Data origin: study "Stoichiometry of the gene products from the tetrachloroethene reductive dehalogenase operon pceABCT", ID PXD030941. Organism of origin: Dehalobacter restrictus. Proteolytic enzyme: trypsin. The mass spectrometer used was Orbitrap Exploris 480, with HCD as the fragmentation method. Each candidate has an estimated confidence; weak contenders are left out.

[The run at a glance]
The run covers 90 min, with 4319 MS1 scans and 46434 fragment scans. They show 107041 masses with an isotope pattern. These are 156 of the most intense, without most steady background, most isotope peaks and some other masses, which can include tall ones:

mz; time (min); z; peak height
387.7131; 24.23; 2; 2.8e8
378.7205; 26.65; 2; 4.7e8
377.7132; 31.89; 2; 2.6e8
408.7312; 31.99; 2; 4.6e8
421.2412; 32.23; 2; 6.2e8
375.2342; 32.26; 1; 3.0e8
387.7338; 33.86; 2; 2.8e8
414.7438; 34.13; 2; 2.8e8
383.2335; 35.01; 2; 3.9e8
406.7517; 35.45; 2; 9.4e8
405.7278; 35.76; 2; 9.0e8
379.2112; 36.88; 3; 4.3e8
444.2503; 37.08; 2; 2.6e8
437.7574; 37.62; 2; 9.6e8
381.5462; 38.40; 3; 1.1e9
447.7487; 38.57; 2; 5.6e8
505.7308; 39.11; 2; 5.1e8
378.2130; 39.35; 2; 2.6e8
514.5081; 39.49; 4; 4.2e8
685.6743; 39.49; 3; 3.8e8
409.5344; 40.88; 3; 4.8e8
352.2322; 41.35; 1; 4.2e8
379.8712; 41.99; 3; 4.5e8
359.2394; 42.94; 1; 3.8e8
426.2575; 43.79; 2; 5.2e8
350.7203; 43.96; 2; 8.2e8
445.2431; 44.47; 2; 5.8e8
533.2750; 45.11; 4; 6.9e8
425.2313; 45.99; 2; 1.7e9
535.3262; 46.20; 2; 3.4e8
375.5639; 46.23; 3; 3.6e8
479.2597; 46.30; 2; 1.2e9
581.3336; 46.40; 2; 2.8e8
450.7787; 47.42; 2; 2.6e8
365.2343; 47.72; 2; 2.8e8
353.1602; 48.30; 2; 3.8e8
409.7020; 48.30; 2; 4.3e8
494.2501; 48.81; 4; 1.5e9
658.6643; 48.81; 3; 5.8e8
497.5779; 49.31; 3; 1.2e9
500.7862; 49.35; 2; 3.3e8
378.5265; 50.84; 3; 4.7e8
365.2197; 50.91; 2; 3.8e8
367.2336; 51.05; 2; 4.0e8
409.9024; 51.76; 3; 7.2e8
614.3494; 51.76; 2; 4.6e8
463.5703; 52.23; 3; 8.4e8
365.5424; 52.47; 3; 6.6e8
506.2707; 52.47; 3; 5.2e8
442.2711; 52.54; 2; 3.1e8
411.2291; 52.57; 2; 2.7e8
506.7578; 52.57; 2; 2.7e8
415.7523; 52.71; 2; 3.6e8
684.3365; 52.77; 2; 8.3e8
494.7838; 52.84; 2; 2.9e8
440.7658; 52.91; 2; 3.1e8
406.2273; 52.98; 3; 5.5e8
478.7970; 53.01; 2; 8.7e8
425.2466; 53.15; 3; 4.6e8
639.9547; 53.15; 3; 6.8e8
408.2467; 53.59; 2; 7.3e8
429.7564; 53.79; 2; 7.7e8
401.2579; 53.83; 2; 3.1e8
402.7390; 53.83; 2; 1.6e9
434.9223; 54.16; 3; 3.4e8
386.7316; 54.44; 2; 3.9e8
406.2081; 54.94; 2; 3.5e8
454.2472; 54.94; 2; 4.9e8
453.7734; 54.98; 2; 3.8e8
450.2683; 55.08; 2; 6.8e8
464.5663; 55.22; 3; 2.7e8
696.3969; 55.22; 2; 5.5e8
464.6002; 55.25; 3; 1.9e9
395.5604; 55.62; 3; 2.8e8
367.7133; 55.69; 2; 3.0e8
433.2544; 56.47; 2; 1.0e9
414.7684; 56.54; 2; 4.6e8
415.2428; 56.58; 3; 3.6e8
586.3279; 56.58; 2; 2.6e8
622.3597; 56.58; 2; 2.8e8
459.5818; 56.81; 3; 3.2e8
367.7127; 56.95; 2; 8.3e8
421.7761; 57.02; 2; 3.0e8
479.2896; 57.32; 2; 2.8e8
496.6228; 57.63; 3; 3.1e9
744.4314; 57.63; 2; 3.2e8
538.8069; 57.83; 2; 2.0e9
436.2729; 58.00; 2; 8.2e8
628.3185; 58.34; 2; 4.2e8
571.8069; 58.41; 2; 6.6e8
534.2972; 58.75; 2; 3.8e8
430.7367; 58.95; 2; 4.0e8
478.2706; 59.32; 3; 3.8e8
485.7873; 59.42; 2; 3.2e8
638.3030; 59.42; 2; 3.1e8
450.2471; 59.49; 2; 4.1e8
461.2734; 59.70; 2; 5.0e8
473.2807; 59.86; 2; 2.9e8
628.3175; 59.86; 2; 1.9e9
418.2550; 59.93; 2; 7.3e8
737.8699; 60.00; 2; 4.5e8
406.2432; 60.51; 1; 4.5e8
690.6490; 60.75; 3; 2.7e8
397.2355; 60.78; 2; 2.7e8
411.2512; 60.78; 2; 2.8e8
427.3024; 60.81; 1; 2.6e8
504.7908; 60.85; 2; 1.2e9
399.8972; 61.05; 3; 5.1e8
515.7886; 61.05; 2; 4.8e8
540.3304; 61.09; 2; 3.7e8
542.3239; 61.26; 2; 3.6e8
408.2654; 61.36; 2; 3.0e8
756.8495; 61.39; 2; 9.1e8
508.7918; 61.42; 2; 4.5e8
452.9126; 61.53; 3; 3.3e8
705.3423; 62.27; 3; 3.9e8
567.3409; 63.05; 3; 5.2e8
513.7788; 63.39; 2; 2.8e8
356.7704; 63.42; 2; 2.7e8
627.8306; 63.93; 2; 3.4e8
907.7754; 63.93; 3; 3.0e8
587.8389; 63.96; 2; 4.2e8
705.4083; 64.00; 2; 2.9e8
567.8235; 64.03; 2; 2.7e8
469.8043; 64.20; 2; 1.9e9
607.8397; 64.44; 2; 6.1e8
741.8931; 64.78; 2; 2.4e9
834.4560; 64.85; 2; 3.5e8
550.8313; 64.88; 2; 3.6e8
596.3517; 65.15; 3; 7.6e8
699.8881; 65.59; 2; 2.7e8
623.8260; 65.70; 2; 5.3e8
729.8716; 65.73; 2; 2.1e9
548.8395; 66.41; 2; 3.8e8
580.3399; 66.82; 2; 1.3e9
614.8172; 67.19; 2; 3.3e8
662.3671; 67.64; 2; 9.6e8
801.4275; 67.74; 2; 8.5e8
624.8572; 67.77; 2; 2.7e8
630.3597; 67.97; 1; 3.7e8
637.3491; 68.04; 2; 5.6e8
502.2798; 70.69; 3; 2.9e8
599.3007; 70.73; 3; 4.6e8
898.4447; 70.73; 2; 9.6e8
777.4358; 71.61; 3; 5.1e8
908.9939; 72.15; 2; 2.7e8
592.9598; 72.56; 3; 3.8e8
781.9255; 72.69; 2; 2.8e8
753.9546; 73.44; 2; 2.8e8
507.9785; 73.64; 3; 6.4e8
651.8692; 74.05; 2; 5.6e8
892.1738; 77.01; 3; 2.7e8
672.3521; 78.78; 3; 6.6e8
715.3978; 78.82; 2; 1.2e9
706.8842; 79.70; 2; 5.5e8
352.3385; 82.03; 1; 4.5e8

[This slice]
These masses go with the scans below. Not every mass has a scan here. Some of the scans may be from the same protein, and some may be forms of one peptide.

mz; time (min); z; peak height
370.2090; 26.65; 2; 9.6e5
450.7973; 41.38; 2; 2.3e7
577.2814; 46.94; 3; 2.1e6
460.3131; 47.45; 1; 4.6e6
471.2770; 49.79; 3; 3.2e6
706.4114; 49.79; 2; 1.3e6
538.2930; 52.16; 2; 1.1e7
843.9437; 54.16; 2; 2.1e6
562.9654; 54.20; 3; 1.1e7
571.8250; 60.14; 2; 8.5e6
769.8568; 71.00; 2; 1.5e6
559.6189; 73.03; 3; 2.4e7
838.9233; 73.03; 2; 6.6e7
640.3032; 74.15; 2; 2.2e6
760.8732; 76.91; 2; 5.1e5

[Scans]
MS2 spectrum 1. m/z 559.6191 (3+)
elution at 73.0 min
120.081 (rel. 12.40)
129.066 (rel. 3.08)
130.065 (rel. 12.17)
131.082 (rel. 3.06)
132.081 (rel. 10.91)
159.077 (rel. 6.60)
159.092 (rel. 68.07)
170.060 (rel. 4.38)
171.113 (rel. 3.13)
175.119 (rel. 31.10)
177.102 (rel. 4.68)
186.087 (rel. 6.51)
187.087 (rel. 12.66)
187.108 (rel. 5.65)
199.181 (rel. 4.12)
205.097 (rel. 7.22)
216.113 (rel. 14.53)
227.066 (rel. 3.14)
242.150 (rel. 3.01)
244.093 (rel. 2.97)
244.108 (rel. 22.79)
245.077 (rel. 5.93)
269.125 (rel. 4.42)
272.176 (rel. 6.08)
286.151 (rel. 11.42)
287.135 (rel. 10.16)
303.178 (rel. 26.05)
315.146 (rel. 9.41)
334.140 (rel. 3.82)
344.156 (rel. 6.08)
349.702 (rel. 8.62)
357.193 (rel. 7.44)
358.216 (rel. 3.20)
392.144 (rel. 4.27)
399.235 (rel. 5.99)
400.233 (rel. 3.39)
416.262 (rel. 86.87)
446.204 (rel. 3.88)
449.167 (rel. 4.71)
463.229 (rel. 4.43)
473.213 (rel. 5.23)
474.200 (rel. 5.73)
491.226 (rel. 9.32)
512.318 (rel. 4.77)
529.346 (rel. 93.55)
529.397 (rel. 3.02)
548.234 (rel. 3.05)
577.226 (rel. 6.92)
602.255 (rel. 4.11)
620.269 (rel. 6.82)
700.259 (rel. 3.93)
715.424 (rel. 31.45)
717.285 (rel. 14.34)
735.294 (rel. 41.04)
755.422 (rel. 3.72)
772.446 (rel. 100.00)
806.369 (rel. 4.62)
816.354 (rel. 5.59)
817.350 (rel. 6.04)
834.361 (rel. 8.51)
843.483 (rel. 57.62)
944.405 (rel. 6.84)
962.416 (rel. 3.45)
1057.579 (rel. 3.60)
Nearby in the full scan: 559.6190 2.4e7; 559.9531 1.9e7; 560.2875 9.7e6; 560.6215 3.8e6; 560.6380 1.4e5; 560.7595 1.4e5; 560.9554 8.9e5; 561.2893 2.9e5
Top candidate: TGQGFEDVAGWLLQR
Conf.: confident
Ions assigned: imm(F) (120.08) | internal AG (129.07) | a2 (131.08) | b2 (159.08) | imm(W) (159.09) | internal VA (171.11) | y1 (175.12) | internal GF-CO (177.10) | internal GQ (186.09) | internal GF (205.10) | internal GW-CO (216.11) | internal ED-H2O (227.07) | internal LQ (242.15) | internal GW (244.11) | internal ED (245.08) | b3-H2O (269.13) | y2-NH3 (286.15) | b3 (287.14) | y2 (303.18) | internal AGW (315.15) | internal GFE (334.14) | b4 (344.16) | y5-NH3(2+) (349.70) | internal GWL (357.19) | y5(2+) (358.22) | internal FED (392.14) | y3-NH3 (399.24) | y3 (416.26) | internal GFED (449.17) | a5 (463.23) | b5-H2O (473.21) | b5-NH3 (474.20) | b5 (491.23) | y4-NH3 (512.32) | y4 (529.35) | b6-H2O (602.26) | b6 (620.27) | y5 (715.42) | b7-H2O (717.29) | b7 (735.29) | y6-NH3 (755.42) | y6 (772.45) | a8 (806.37) | b8-H2O (816.35) | b8 (834.36) | y7 (843.48) | b10-H2O (944.41) | b10 (962.42) | y9 (1057.58)

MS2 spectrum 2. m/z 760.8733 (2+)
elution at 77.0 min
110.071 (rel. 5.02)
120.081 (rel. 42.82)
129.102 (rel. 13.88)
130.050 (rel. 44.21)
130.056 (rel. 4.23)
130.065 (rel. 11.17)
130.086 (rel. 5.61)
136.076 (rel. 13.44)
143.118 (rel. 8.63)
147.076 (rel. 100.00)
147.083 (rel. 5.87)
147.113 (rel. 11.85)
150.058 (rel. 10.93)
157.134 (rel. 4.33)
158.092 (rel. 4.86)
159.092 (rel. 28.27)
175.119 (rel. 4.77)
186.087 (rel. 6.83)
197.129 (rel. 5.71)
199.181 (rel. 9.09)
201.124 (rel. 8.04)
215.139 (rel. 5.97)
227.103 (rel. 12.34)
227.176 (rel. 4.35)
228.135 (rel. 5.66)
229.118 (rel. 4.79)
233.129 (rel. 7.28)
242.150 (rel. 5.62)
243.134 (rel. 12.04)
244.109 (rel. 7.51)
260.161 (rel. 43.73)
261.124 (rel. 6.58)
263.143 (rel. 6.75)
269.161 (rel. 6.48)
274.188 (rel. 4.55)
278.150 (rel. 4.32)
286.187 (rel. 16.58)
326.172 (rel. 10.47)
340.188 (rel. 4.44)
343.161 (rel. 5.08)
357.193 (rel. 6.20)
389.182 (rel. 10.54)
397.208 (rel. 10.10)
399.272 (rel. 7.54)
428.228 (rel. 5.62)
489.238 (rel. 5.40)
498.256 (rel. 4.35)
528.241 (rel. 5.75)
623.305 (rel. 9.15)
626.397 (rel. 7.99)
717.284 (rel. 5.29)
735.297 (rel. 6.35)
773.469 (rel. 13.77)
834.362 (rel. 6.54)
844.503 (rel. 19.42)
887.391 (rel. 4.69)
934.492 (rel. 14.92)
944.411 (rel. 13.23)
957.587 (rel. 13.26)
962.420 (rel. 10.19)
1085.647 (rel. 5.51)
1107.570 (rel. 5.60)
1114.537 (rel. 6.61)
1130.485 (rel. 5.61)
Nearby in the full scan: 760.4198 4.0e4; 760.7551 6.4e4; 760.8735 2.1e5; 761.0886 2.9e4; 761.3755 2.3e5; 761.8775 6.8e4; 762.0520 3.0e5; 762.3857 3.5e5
Relative to scan 1, the neutral mass is about 156.10 Da lighter. The peaks in common include that scan's b7, b8 and b10. Moved by the same mass: scan 1's y2 to 147.08 (y1 here), y3 to 260.16 (y2 here).
Top candidate: TGQGFEDVAGWLLQ
Conf.: probable
Ions assigned: imm(F) (120.08) | y1-NH3 (130.05) | y1 (147.08) | internal GQ-CO (158.09) | imm(W) (159.09) | internal GQ (186.09) | internal LL-CO (199.18) | internal LL (227.18) | internal VAG (228.14) | y2-H2O (242.15) | y2-NH3 (243.13) | internal GW (244.11) | y2 (260.16) | internal DVAG (343.16) | internal GWL (357.19) | internal AGWL (428.23) | b7-H2O (717.28) | b7 (735.30) | b8 (834.36) | b9-H2O (887.39) | b10-H2O (944.41) | b10 (962.42) | b11-H2O (1130.49)

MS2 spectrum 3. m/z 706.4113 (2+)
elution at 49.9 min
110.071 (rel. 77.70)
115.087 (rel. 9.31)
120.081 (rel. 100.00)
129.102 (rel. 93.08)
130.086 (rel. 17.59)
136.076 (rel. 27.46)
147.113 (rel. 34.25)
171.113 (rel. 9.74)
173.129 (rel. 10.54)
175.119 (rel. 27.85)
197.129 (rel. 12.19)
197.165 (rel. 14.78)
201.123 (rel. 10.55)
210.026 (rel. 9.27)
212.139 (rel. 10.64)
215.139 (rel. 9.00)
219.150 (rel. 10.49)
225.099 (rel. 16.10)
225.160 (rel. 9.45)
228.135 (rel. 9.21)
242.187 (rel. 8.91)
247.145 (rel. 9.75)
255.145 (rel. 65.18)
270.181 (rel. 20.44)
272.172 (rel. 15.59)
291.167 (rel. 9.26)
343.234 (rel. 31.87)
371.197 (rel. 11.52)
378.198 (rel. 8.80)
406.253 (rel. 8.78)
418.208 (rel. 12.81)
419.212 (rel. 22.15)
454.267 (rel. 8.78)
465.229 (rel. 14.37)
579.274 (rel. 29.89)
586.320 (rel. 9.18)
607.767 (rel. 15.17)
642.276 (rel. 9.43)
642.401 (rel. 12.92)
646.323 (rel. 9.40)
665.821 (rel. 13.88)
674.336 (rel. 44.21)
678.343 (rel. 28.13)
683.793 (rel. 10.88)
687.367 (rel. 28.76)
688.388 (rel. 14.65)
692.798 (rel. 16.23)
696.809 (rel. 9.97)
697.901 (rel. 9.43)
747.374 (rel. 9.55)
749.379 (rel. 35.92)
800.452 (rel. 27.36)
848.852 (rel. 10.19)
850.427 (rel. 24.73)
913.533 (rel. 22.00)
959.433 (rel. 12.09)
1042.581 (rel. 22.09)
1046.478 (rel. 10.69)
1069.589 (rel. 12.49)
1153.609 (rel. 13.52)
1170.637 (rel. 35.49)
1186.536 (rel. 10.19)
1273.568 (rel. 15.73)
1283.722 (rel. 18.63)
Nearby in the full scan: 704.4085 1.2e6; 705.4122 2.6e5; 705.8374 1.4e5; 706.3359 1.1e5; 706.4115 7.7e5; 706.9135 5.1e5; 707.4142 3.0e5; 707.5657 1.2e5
Top candidate: KIQELITNEPVK
Conf.: confident
Ions assigned: y1-H2O (129.10) | y1-NH3 (130.09) | y1 (147.11) | b2-NH3 (225.16) | b2 (242.19) | y3 (343.23) | y4-H2O (454.27) | y5 (586.32) | y6 (687.37) | precursor-NH3(2+) (697.90) | y7 (800.45) | y8 (913.53) | y9 (1042.58) | b9 (1069.59) | y10-NH3 (1153.61) | y10 (1170.64) | y11 (1283.72)

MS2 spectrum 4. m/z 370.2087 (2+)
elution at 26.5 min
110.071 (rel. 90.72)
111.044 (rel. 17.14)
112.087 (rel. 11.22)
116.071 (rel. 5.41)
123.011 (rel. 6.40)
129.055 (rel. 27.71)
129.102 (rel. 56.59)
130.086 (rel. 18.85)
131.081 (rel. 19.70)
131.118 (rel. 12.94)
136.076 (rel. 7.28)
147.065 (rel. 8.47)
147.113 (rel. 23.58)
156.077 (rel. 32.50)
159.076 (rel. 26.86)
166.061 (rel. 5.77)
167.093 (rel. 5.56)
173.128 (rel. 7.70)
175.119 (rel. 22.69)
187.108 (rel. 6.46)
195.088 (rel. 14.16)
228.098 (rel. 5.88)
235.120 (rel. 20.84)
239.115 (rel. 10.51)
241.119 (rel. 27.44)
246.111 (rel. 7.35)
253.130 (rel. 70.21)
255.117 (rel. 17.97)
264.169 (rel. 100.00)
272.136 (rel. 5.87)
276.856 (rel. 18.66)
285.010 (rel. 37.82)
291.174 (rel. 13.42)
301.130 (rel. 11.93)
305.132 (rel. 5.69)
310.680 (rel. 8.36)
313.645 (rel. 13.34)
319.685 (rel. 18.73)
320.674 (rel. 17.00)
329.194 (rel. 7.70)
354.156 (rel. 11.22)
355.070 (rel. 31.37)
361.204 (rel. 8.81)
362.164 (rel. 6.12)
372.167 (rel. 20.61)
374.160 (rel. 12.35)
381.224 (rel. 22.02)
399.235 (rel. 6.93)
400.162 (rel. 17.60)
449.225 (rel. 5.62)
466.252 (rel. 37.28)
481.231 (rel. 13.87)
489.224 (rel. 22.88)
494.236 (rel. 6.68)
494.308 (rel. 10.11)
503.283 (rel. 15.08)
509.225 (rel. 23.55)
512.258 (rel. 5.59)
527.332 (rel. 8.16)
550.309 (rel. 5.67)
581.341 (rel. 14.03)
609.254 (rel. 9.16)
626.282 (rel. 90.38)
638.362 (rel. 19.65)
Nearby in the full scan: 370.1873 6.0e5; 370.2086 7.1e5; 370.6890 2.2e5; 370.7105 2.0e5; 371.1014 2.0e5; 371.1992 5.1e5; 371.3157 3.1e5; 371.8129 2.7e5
Top candidate: TGHLSPK
Conf.: possible
Ions assigned: imm(H) (110.07) | y1-H2O (129.10) | y1-NH3 (130.09) | a2 (131.08) | y1 (147.11) | b2 (159.08) | y5(2+) (291.17) | y6-H2O(2+) (310.68) | y6(2+) (319.69) | precursor-H2O(2+) (361.20) | y5 (581.34) | y6 (638.36)

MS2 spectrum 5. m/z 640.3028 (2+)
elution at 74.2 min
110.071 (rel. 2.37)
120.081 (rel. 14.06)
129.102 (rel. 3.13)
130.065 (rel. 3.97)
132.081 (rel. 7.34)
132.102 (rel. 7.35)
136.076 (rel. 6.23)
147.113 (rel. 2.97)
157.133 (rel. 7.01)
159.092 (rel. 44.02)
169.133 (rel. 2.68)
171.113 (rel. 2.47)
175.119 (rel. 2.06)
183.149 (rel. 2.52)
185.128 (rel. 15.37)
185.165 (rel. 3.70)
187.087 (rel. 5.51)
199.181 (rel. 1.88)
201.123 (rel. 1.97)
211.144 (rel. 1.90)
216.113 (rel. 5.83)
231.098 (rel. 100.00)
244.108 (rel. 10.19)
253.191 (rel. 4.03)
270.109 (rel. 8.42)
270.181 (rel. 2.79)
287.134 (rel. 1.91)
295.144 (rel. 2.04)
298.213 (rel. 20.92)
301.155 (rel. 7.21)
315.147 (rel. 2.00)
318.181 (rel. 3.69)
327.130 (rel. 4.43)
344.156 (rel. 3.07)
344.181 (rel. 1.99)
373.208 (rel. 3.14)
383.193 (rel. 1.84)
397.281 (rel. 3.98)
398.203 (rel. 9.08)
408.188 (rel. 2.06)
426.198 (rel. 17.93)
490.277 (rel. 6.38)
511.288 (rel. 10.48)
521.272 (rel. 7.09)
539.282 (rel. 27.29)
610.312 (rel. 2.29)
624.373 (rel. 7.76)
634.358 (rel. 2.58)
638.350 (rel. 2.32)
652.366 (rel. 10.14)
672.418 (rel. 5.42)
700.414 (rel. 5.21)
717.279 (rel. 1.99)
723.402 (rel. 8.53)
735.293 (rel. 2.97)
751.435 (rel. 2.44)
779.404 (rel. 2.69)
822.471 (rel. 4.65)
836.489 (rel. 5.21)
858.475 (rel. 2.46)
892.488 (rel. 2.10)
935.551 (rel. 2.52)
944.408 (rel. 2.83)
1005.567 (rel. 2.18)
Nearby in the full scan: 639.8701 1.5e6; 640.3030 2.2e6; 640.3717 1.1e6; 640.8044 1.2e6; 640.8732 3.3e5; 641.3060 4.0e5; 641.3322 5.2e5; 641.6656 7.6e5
Relative to scan 1, this peptide measures about 397.24 Da lighter. The peaks in common include scan 1's b3, b4 and b7. Shifted by that mass: scan 1's y4 to 132.10 (y1 here), y5 to 318.18 (y2 here).
Top candidate: TGQGFEDVAGWL
Conf.: likely
Ions assigned: imm(F) (120.08) | y1 (132.10) | imm(W) (159.09) | b3-NH3 (270.11) | b3 (287.13) | y2 (318.18) | b4-NH3 (327.13) | b4 (344.16) | b7-H2O (717.28) | b7 (735.29) | b10-H2O (944.41)

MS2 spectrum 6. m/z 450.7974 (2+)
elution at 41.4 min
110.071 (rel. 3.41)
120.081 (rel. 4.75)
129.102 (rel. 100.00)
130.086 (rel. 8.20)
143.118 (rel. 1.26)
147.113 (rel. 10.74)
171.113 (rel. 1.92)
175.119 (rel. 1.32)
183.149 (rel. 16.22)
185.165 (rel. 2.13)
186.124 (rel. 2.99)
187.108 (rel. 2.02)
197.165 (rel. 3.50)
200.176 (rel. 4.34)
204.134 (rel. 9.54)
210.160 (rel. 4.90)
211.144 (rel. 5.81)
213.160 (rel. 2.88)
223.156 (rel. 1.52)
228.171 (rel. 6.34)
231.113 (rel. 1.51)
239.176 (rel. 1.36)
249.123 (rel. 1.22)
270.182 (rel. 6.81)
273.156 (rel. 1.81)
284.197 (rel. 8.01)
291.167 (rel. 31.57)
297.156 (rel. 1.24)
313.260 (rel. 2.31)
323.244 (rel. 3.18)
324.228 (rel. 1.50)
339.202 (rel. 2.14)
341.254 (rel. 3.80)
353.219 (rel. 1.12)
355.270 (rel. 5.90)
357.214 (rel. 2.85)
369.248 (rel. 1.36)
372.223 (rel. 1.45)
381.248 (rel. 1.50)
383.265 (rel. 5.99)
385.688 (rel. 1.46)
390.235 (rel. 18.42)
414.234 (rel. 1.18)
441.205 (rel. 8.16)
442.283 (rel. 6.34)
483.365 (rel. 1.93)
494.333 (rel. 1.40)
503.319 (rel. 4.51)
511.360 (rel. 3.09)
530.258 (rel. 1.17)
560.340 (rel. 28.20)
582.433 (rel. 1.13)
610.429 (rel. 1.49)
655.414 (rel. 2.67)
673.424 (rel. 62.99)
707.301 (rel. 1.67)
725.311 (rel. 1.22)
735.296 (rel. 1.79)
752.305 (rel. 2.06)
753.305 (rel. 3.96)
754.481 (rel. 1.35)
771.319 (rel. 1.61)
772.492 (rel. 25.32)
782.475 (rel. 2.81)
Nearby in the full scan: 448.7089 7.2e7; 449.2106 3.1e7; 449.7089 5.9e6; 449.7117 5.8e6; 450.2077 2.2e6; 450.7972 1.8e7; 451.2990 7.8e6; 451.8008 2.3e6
Top candidate: KVIGIVSGK
Conf.: confident
Ions assigned: y1-H2O (129.10) | y1-NH3 (130.09) | internal IG-CO (143.12) | y1 (147.11) | internal IG (171.11) | internal VI-CO (185.17) | y2-H2O (186.12) | y2-NH3 (187.11) | a2 (200.18) | y2 (204.13) | b2-H2O (210.16) | b2-NH3 (211.14) | internal VI (213.16) | b2 (228.17) | internal VIG (270.18) | y3-H2O (273.16) | internal IGI (284.20) | y3 (291.17) | a3 (313.26) | b3-H2O (323.24) | b3-NH3 (324.23) | b3 (341.25) | internal GIVS (357.21) | y4-H2O (372.22) | b4-NH3 (381.25) | internal VIGI (383.27) | y4 (390.24) | precursor-NH3(2+) (442.28) | a5 (483.37) | b5-NH3 (494.33) | y5 (503.32) | b5 (511.36) | y6 (560.34) | a6 (582.43) | b6 (610.43) | y7-H2O (655.41) | y7 (673.42) | b8 (754.48) | y8 (772.49)

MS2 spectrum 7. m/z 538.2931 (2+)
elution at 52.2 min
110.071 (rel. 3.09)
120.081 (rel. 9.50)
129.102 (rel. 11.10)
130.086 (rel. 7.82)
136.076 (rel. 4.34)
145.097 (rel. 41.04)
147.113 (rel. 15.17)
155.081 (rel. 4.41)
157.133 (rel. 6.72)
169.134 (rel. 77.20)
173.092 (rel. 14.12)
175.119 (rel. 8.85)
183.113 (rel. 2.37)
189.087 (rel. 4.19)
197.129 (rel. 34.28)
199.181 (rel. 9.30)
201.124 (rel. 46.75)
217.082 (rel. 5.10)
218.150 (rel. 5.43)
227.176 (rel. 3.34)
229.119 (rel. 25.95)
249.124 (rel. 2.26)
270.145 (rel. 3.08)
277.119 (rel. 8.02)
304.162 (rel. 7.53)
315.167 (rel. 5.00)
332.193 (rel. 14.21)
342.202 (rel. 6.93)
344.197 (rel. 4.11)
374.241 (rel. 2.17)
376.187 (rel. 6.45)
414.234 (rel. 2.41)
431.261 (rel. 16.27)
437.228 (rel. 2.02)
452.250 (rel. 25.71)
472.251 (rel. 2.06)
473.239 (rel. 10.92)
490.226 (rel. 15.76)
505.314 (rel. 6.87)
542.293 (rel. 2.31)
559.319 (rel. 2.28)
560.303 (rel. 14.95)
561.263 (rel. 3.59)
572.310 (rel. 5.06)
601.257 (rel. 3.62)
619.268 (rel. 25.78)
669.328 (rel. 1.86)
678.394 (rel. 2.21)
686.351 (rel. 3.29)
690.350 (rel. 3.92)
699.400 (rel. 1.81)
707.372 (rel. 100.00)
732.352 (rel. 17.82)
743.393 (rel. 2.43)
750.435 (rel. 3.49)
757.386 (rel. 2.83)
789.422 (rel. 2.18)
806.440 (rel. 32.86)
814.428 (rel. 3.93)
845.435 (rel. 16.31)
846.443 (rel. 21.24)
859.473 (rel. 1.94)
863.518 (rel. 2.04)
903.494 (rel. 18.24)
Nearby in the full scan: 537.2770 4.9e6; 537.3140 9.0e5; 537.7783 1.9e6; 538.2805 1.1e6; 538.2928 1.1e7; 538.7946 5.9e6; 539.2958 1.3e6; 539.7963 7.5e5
Top candidate: TAPVFEVNAK
Conf.: confident
Ions assigned: imm(F) (120.08) | y1-H2O (129.10) | y1-NH3 (130.09) | a2 (145.10) | y1 (147.11) | b2-H2O (155.08) | internal PV-CO (169.13) | b2 (173.09) | internal PV (197.13) | y2-NH3 (201.12) | y2 (218.15) | internal EV (229.12) | internal FE-CO (249.12) | b3 (270.15) | internal FE (277.12) | y3-NH3 (315.17) | y3 (332.19) | internal PVF (344.20) | internal VFE (376.19) | y4-NH3 (414.23) | y4 (431.26) | y8(2+) (452.25) | internal PVFE (473.24) | internal FEVN (490.23) | y5-H2O (542.29) | y5 (560.30) | internal PVFEV (572.31) | internal PVFEVN (686.35) | y6-NH3 (690.35) | y6 (707.37) | y7-NH3 (789.42) | y7 (806.44) | y8 (903.49)

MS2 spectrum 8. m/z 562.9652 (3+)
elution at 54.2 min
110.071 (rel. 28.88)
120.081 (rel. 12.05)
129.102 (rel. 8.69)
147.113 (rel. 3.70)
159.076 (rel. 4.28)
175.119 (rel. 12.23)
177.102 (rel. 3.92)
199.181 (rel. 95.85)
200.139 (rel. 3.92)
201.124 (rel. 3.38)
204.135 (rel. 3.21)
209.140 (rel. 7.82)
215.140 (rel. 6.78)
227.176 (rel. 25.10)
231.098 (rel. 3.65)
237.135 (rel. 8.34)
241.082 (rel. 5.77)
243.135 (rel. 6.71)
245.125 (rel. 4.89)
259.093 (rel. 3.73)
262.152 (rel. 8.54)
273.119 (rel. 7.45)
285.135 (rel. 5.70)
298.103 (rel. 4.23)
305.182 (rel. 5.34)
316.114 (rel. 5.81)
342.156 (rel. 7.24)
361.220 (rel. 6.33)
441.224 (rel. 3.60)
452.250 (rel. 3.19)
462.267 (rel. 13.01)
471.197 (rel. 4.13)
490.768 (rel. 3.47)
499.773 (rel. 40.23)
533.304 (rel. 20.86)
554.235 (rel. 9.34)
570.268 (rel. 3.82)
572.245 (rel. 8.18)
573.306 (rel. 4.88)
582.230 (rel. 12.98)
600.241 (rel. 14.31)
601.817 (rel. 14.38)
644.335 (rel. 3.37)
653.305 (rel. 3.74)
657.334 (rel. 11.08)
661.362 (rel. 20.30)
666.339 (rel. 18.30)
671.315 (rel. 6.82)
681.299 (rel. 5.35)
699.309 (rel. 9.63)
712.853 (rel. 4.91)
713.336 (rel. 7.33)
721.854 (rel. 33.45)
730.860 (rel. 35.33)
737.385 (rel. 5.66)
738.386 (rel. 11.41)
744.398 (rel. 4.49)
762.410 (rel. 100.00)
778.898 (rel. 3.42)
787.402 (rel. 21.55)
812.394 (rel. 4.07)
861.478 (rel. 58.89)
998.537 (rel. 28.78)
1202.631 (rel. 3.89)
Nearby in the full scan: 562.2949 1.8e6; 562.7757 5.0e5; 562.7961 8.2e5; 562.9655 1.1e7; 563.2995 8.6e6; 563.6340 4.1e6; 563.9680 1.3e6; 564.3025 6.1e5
Top candidate: LLEEGFHVTQATVSR
Conf.: confident
Ions assigned: imm(H) (110.07) | imm(F) (120.08) | y1 (175.12) | a2 (199.18) | internal VT (201.12) | internal HV-CO (209.14) | internal LE-CO (215.14) | b2 (227.18) | internal EE-CO (231.10) | internal HV (237.14) | internal EE-H2O (241.08) | internal LE (243.14) | y2-NH3 (245.13) | internal EE (259.09) | y2 (262.15) | internal FH (285.14) | internal EEG-H2O (298.10) | internal EEG (316.11) | internal GFH (342.16) | y3 (361.22) | internal GFHV (441.22) | y4 (462.27) | internal EGFH (471.20) | y9-H2O(2+) (490.77) | y9(2+) (499.77) | y5 (533.30) | y10(2+) (573.31) | y11(2+) (601.82) | y6-NH3 (644.34) | y12-H2O(2+) (657.33) | y6 (661.36) | y12(2+) (666.34) | y13-H2O(2+) (721.85) | y13(2+) (730.86) | y7-H2O (744.40) | y7 (762.41) | y14(2+) (787.40) | y8 (861.48) | y9 (998.54) | y11 (1202.63)
Another precursor seems to contribute: TGNLGEVFTGK/2 at m/z 561.79, with y1 (147.11) | b2 (159.08) | y2 (204.14) | b3 (273.12) | y3 (305.18) | y4 (452.25) | y7 (737.39)

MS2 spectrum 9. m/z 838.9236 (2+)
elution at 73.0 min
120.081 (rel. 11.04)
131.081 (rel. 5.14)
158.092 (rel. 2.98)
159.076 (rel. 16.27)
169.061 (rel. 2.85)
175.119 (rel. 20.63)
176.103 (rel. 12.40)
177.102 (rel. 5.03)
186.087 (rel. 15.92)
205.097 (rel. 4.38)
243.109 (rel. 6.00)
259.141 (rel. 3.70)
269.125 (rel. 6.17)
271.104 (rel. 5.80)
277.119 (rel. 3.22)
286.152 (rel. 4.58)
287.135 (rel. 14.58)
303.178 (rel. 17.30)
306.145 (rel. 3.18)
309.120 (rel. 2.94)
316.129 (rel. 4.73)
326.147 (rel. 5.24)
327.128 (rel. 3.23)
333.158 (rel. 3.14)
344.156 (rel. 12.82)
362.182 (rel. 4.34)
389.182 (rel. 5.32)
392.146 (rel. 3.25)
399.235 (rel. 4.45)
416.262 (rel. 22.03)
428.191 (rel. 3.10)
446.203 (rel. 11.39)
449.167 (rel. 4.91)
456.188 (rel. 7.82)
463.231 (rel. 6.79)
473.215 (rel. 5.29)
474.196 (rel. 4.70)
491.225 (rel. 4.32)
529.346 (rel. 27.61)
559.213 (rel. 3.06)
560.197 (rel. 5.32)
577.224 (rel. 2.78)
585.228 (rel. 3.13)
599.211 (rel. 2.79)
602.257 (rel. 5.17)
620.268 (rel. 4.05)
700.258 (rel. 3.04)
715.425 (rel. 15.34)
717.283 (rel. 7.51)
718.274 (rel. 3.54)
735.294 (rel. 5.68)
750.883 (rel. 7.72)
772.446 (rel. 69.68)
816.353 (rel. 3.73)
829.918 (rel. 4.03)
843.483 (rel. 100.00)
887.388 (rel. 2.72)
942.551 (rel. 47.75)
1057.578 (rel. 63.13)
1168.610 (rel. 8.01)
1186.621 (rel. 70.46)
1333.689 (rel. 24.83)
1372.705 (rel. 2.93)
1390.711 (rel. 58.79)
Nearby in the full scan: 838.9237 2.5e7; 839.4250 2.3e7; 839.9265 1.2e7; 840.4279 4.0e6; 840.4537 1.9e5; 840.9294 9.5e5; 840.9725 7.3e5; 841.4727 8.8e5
Same neutral mass as scan 1, at another charge and at about the same time. Shared peaks include that scan's y1, y2, y3, y4, y5, y6, y7 and y9.
Top candidate: TGQGFEDVAGWLLQR
Conf.: confident
Ions assigned: imm(F) (120.08) | a2 (131.08) | y1-NH3 (158.09) | b2 (159.08) | y1 (175.12) | internal GF-CO (177.10) | internal GQ (186.09) | internal GF (205.10) | internal GQG (243.11) | a3 (259.14) | b3-H2O (269.13) | internal FE (277.12) | y2-NH3 (286.15) | b3 (287.14) | y2 (303.18) | b4-H2O (326.15) | b4-NH3 (327.13) | internal QGF (333.16) | b4 (344.16) | internal FED (392.15) | y3-NH3 (399.24) | y3 (416.26) | internal GFED (449.17) | a5 (463.23) | b5-H2O (473.22) | b5-NH3 (474.20) | b5 (491.23) | y4 (529.35) | b6-H2O (602.26) | b6 (620.27) | y5 (715.43) | b7-H2O (717.28) | b7-NH3 (718.27) | b7 (735.29) | y13-H2O(2+) (750.88) | y6 (772.45) | b8-H2O (816.35) | precursor-H2O(2+) (829.92) | y7 (843.48) | b9-H2O (887.39) | y8 (942.55) | y9 (1057.58) | y10-H2O (1168.61) | y10 (1186.62) | y11 (1333.69) | y12-H2O (1372.71) | y12 (1390.71)

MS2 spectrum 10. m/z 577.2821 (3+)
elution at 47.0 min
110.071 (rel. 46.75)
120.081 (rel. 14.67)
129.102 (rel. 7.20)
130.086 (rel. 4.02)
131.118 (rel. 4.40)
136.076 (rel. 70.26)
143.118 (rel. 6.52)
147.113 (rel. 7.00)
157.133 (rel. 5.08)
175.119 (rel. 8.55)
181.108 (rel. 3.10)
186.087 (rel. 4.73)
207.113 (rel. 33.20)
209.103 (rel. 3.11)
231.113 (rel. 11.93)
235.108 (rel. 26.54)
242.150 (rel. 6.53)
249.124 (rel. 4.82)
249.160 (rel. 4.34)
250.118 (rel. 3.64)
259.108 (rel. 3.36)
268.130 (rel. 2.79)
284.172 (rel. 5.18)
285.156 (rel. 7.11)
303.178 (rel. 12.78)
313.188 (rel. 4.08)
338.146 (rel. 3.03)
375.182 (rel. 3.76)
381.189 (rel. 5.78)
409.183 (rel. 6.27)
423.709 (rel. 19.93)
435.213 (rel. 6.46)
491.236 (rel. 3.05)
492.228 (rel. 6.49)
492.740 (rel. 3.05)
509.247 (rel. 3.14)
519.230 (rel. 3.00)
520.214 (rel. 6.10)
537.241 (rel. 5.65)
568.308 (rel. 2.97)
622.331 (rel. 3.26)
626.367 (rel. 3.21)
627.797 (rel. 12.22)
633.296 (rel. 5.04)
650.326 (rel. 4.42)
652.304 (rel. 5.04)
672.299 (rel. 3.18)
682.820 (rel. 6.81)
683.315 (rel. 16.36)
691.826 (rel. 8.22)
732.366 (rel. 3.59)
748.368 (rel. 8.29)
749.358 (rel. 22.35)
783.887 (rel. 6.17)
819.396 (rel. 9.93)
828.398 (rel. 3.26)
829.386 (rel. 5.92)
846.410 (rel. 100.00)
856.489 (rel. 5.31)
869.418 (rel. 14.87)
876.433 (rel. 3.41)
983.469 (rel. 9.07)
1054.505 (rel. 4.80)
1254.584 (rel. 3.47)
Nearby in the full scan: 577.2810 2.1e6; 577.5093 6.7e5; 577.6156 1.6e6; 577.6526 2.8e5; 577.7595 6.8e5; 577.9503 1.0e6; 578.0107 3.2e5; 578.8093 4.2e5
Top candidate: YAIQAEAHPPGYQER
Conf.: confident
Ions assigned: imm(H) (110.07) | imm(Y) (136.08) | y1 (175.12) | internal AH-CO (181.11) | a2 (207.11) | internal AH (209.10) | b2 (235.11) | internal IQ (242.15) | internal AIQ (313.19) | internal EAH (338.15) | y6(2+) (375.18) | internal AEAH (409.18) | y7(2+) (423.71) | y11(2+) (627.80) | y5 (652.30) | internal PPGYQE (672.30) | y12-H2O(2+) (682.82) | y12-NH3(2+) (683.32) | y12(2+) (691.83) | y13(2+) (748.37) | y6 (749.36) | y14(2+) (783.89) | y7-H2O (828.40) | y7-NH3 (829.39) | y7 (846.41) | y8 (983.47) | y9 (1054.51) | y11 (1254.58)

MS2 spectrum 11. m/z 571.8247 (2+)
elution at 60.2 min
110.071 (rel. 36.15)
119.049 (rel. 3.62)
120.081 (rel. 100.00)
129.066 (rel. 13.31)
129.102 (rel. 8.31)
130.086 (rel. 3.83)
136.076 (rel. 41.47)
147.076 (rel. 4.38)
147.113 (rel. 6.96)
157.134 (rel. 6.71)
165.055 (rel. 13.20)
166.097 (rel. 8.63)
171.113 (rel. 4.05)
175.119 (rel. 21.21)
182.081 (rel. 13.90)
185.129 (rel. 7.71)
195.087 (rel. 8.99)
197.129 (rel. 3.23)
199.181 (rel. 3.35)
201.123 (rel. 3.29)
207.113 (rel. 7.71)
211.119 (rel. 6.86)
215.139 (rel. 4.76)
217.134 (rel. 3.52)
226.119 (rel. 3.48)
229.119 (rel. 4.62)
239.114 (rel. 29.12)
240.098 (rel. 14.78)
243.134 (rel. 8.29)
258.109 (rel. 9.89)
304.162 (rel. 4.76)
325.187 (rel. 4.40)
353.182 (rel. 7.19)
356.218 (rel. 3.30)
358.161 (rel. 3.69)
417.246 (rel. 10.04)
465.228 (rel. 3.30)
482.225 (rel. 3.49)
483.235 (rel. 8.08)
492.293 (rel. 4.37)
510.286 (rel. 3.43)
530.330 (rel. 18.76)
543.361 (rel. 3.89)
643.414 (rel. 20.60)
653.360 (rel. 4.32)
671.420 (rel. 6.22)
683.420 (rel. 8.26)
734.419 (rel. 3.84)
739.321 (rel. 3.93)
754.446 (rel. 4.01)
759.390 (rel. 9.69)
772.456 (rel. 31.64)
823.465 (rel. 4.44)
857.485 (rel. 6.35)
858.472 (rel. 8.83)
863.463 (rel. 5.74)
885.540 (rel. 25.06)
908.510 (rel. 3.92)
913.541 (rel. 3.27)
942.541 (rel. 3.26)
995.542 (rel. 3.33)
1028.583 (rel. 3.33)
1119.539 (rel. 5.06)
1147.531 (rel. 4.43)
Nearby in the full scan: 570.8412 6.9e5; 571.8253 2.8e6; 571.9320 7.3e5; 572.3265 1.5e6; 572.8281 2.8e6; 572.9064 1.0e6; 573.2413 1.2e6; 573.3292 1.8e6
Top candidate: EQIEIILER
Conf.: confident
Ions assigned: y1 (175.12) | b2-H2O (240.10) | b2 (258.11) | y2 (304.16) | b3-H2O (353.18) | internal IEI (356.22) | y3 (417.25) | b4-H2O (482.23) | y4 (530.33) | y5 (643.41) | y6-H2O (754.45) | y6 (772.46) | y7 (885.54)

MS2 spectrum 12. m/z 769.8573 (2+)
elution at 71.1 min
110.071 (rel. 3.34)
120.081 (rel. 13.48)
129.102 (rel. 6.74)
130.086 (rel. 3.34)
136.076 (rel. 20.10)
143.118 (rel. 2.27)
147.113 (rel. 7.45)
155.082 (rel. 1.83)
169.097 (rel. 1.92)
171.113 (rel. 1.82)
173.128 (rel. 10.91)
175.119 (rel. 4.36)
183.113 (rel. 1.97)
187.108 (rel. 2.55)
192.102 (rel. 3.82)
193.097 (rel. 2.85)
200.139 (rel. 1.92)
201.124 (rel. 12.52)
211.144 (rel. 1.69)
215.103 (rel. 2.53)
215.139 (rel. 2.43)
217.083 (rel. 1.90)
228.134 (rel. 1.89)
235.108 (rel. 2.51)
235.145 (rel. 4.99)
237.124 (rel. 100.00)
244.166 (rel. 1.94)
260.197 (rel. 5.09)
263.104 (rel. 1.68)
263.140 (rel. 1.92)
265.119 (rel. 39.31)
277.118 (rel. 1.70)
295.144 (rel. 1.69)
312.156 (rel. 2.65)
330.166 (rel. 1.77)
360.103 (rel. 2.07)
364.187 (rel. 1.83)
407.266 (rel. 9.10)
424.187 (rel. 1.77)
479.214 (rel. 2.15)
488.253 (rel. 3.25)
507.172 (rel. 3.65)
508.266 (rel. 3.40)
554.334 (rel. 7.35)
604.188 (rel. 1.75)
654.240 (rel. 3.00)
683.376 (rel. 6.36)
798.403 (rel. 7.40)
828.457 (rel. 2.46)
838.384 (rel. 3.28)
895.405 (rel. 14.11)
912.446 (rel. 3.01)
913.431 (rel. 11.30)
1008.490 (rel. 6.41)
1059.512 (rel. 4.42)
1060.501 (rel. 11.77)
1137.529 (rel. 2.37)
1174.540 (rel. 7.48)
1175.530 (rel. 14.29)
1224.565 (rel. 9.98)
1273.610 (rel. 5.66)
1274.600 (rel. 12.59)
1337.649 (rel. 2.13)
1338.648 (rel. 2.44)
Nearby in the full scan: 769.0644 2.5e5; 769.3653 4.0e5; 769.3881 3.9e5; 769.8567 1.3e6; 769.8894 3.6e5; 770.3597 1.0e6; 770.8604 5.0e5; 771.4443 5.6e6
Top candidate: TYVDFN[Deamidated]DEFFLK
Conf.: confident
Ions assigned: imm(F) (120.08) | y1-H2O (129.10) | y1-NH3 (130.09) | imm(Y) (136.08) | y1 (147.11) | internal VD-CO (187.11) | internal VD (215.10) | internal DF-CO (235.11) | internal YV-CO (235.15) | a2 (237.12) | y2 (260.20) | internal DF (263.10) | internal YV (263.14) | b2 (265.12) | internal EF (277.12) | internal FF (295.14) | internal N[Deamidated]DE (360.10) | b3 (364.19) | y3 (407.27) | internal EFF (424.19) | b4 (479.21) | internal FN[Deamidated]DE (507.17) | y4 (554.33) | y5 (683.38) | y6 (798.40) | y7 (913.43) | y8 (1060.50) | y9 (1175.53) | y10 (1274.60)

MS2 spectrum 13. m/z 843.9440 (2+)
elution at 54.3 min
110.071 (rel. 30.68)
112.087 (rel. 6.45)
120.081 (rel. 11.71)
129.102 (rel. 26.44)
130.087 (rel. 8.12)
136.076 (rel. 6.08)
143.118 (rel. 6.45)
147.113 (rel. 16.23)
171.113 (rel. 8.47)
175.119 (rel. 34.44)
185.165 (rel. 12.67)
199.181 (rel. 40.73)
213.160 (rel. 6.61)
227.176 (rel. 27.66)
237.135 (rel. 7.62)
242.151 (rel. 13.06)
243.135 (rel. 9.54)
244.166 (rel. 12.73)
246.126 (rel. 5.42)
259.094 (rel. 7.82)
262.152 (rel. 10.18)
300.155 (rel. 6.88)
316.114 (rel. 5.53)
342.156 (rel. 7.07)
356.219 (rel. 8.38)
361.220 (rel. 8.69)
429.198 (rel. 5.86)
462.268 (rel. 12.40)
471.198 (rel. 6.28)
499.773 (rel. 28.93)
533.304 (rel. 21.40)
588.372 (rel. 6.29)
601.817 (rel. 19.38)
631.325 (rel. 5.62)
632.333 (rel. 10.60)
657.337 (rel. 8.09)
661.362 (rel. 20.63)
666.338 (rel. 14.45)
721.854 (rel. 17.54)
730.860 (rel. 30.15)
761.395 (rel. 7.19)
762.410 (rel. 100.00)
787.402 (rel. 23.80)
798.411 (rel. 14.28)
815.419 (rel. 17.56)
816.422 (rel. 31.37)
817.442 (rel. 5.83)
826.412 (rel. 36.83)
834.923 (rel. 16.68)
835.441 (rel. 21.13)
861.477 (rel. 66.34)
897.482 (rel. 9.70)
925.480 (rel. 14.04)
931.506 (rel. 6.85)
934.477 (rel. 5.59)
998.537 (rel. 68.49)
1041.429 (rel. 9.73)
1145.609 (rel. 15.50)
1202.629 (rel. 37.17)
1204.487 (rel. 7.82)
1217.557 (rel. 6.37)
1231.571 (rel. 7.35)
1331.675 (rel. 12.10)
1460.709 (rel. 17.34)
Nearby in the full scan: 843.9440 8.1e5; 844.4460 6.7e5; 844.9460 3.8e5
Same neutral mass as scan 8, in a different charge state and at about the same time. The peaks in common include scan 8's y8, y9, y9(2+), y11, y11(2+), y12(2+), y13(2+) and y14(2+).
Top candidate: LLEEGFHVTQATVSR
Conf.: confident
Ions assigned: imm(H) (110.07) | imm(R-NH3) (112.09) | imm(F) (120.08) | y1 (175.12) | a2 (199.18) | b2 (227.18) | internal HV (237.14) | internal LE (243.14) | internal EE (259.09) | y2 (262.15) | internal EEG (316.11) | internal GFH (342.16) | b3 (356.22) | y3 (361.22) | internal LEEG (429.20) | y4 (462.27) | internal EGFH (471.20) | y9(2+) (499.77) | y5 (533.30) | y11(2+) (601.82) | y12-H2O(2+) (657.34) | y6 (661.36) | y12(2+) (666.34) | y13-H2O(2+) (721.85) | y13(2+) (730.86) | y7 (762.41) | y14(2+) (787.40) | a7 (798.41) | b7 (826.41) | y8 (861.48) | a8 (897.48) | b8 (925.48) | y9 (998.54) | y10 (1145.61) | y11 (1202.63) | y12 (1331.68) | y13 (1460.71)

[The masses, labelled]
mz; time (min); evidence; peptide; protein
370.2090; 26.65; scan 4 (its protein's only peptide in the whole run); TGHLSPK (uncertain); tatC, if the peptide is right (rests on one peptide)
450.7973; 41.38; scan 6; KVIGIVSGK; -
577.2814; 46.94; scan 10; YAIQAEAHPPGYQER; argR
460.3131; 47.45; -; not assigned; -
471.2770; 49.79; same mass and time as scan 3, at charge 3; KIQELITNEPVK; argR
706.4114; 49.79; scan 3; KIQELITNEPVK; argR
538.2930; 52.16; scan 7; TAPVFEVNAK; hypB
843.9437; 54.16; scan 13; LLEEGFHVTQATVSR; argR
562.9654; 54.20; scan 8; LLEEGFHVTQATVSR; argR
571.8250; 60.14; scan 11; EQIEIILER; argR
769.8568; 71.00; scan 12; TYVDFN[Deamidated]DEFFLK; hypB
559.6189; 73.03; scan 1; TGQGFEDVAGWLLQR; hypB
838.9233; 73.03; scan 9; TGQGFEDVAGWLLQR; hypB
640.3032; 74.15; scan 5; TGQGFEDVAGWL (uncertain); hypB, if the peptide is right
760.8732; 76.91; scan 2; TGQGFEDVAGWLLQ; hypB

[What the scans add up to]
- Scans 1, 2, 7, 9 and 12: 4 peptides of Hydrogenase nickel incorporation protein HypB (hypB, A0A857DIQ1). These scans cover residues 171-182 and 190-214 of its 216 residues. Scan 5 may belong here too.
- Scans 3, 8, 10, 11 and 13: 4 peptides of Arginine repressor (argR, A0A857DHY0). These scans cover residues 8-19, 28-42, 61-75 and 136-144 of its 149 residues.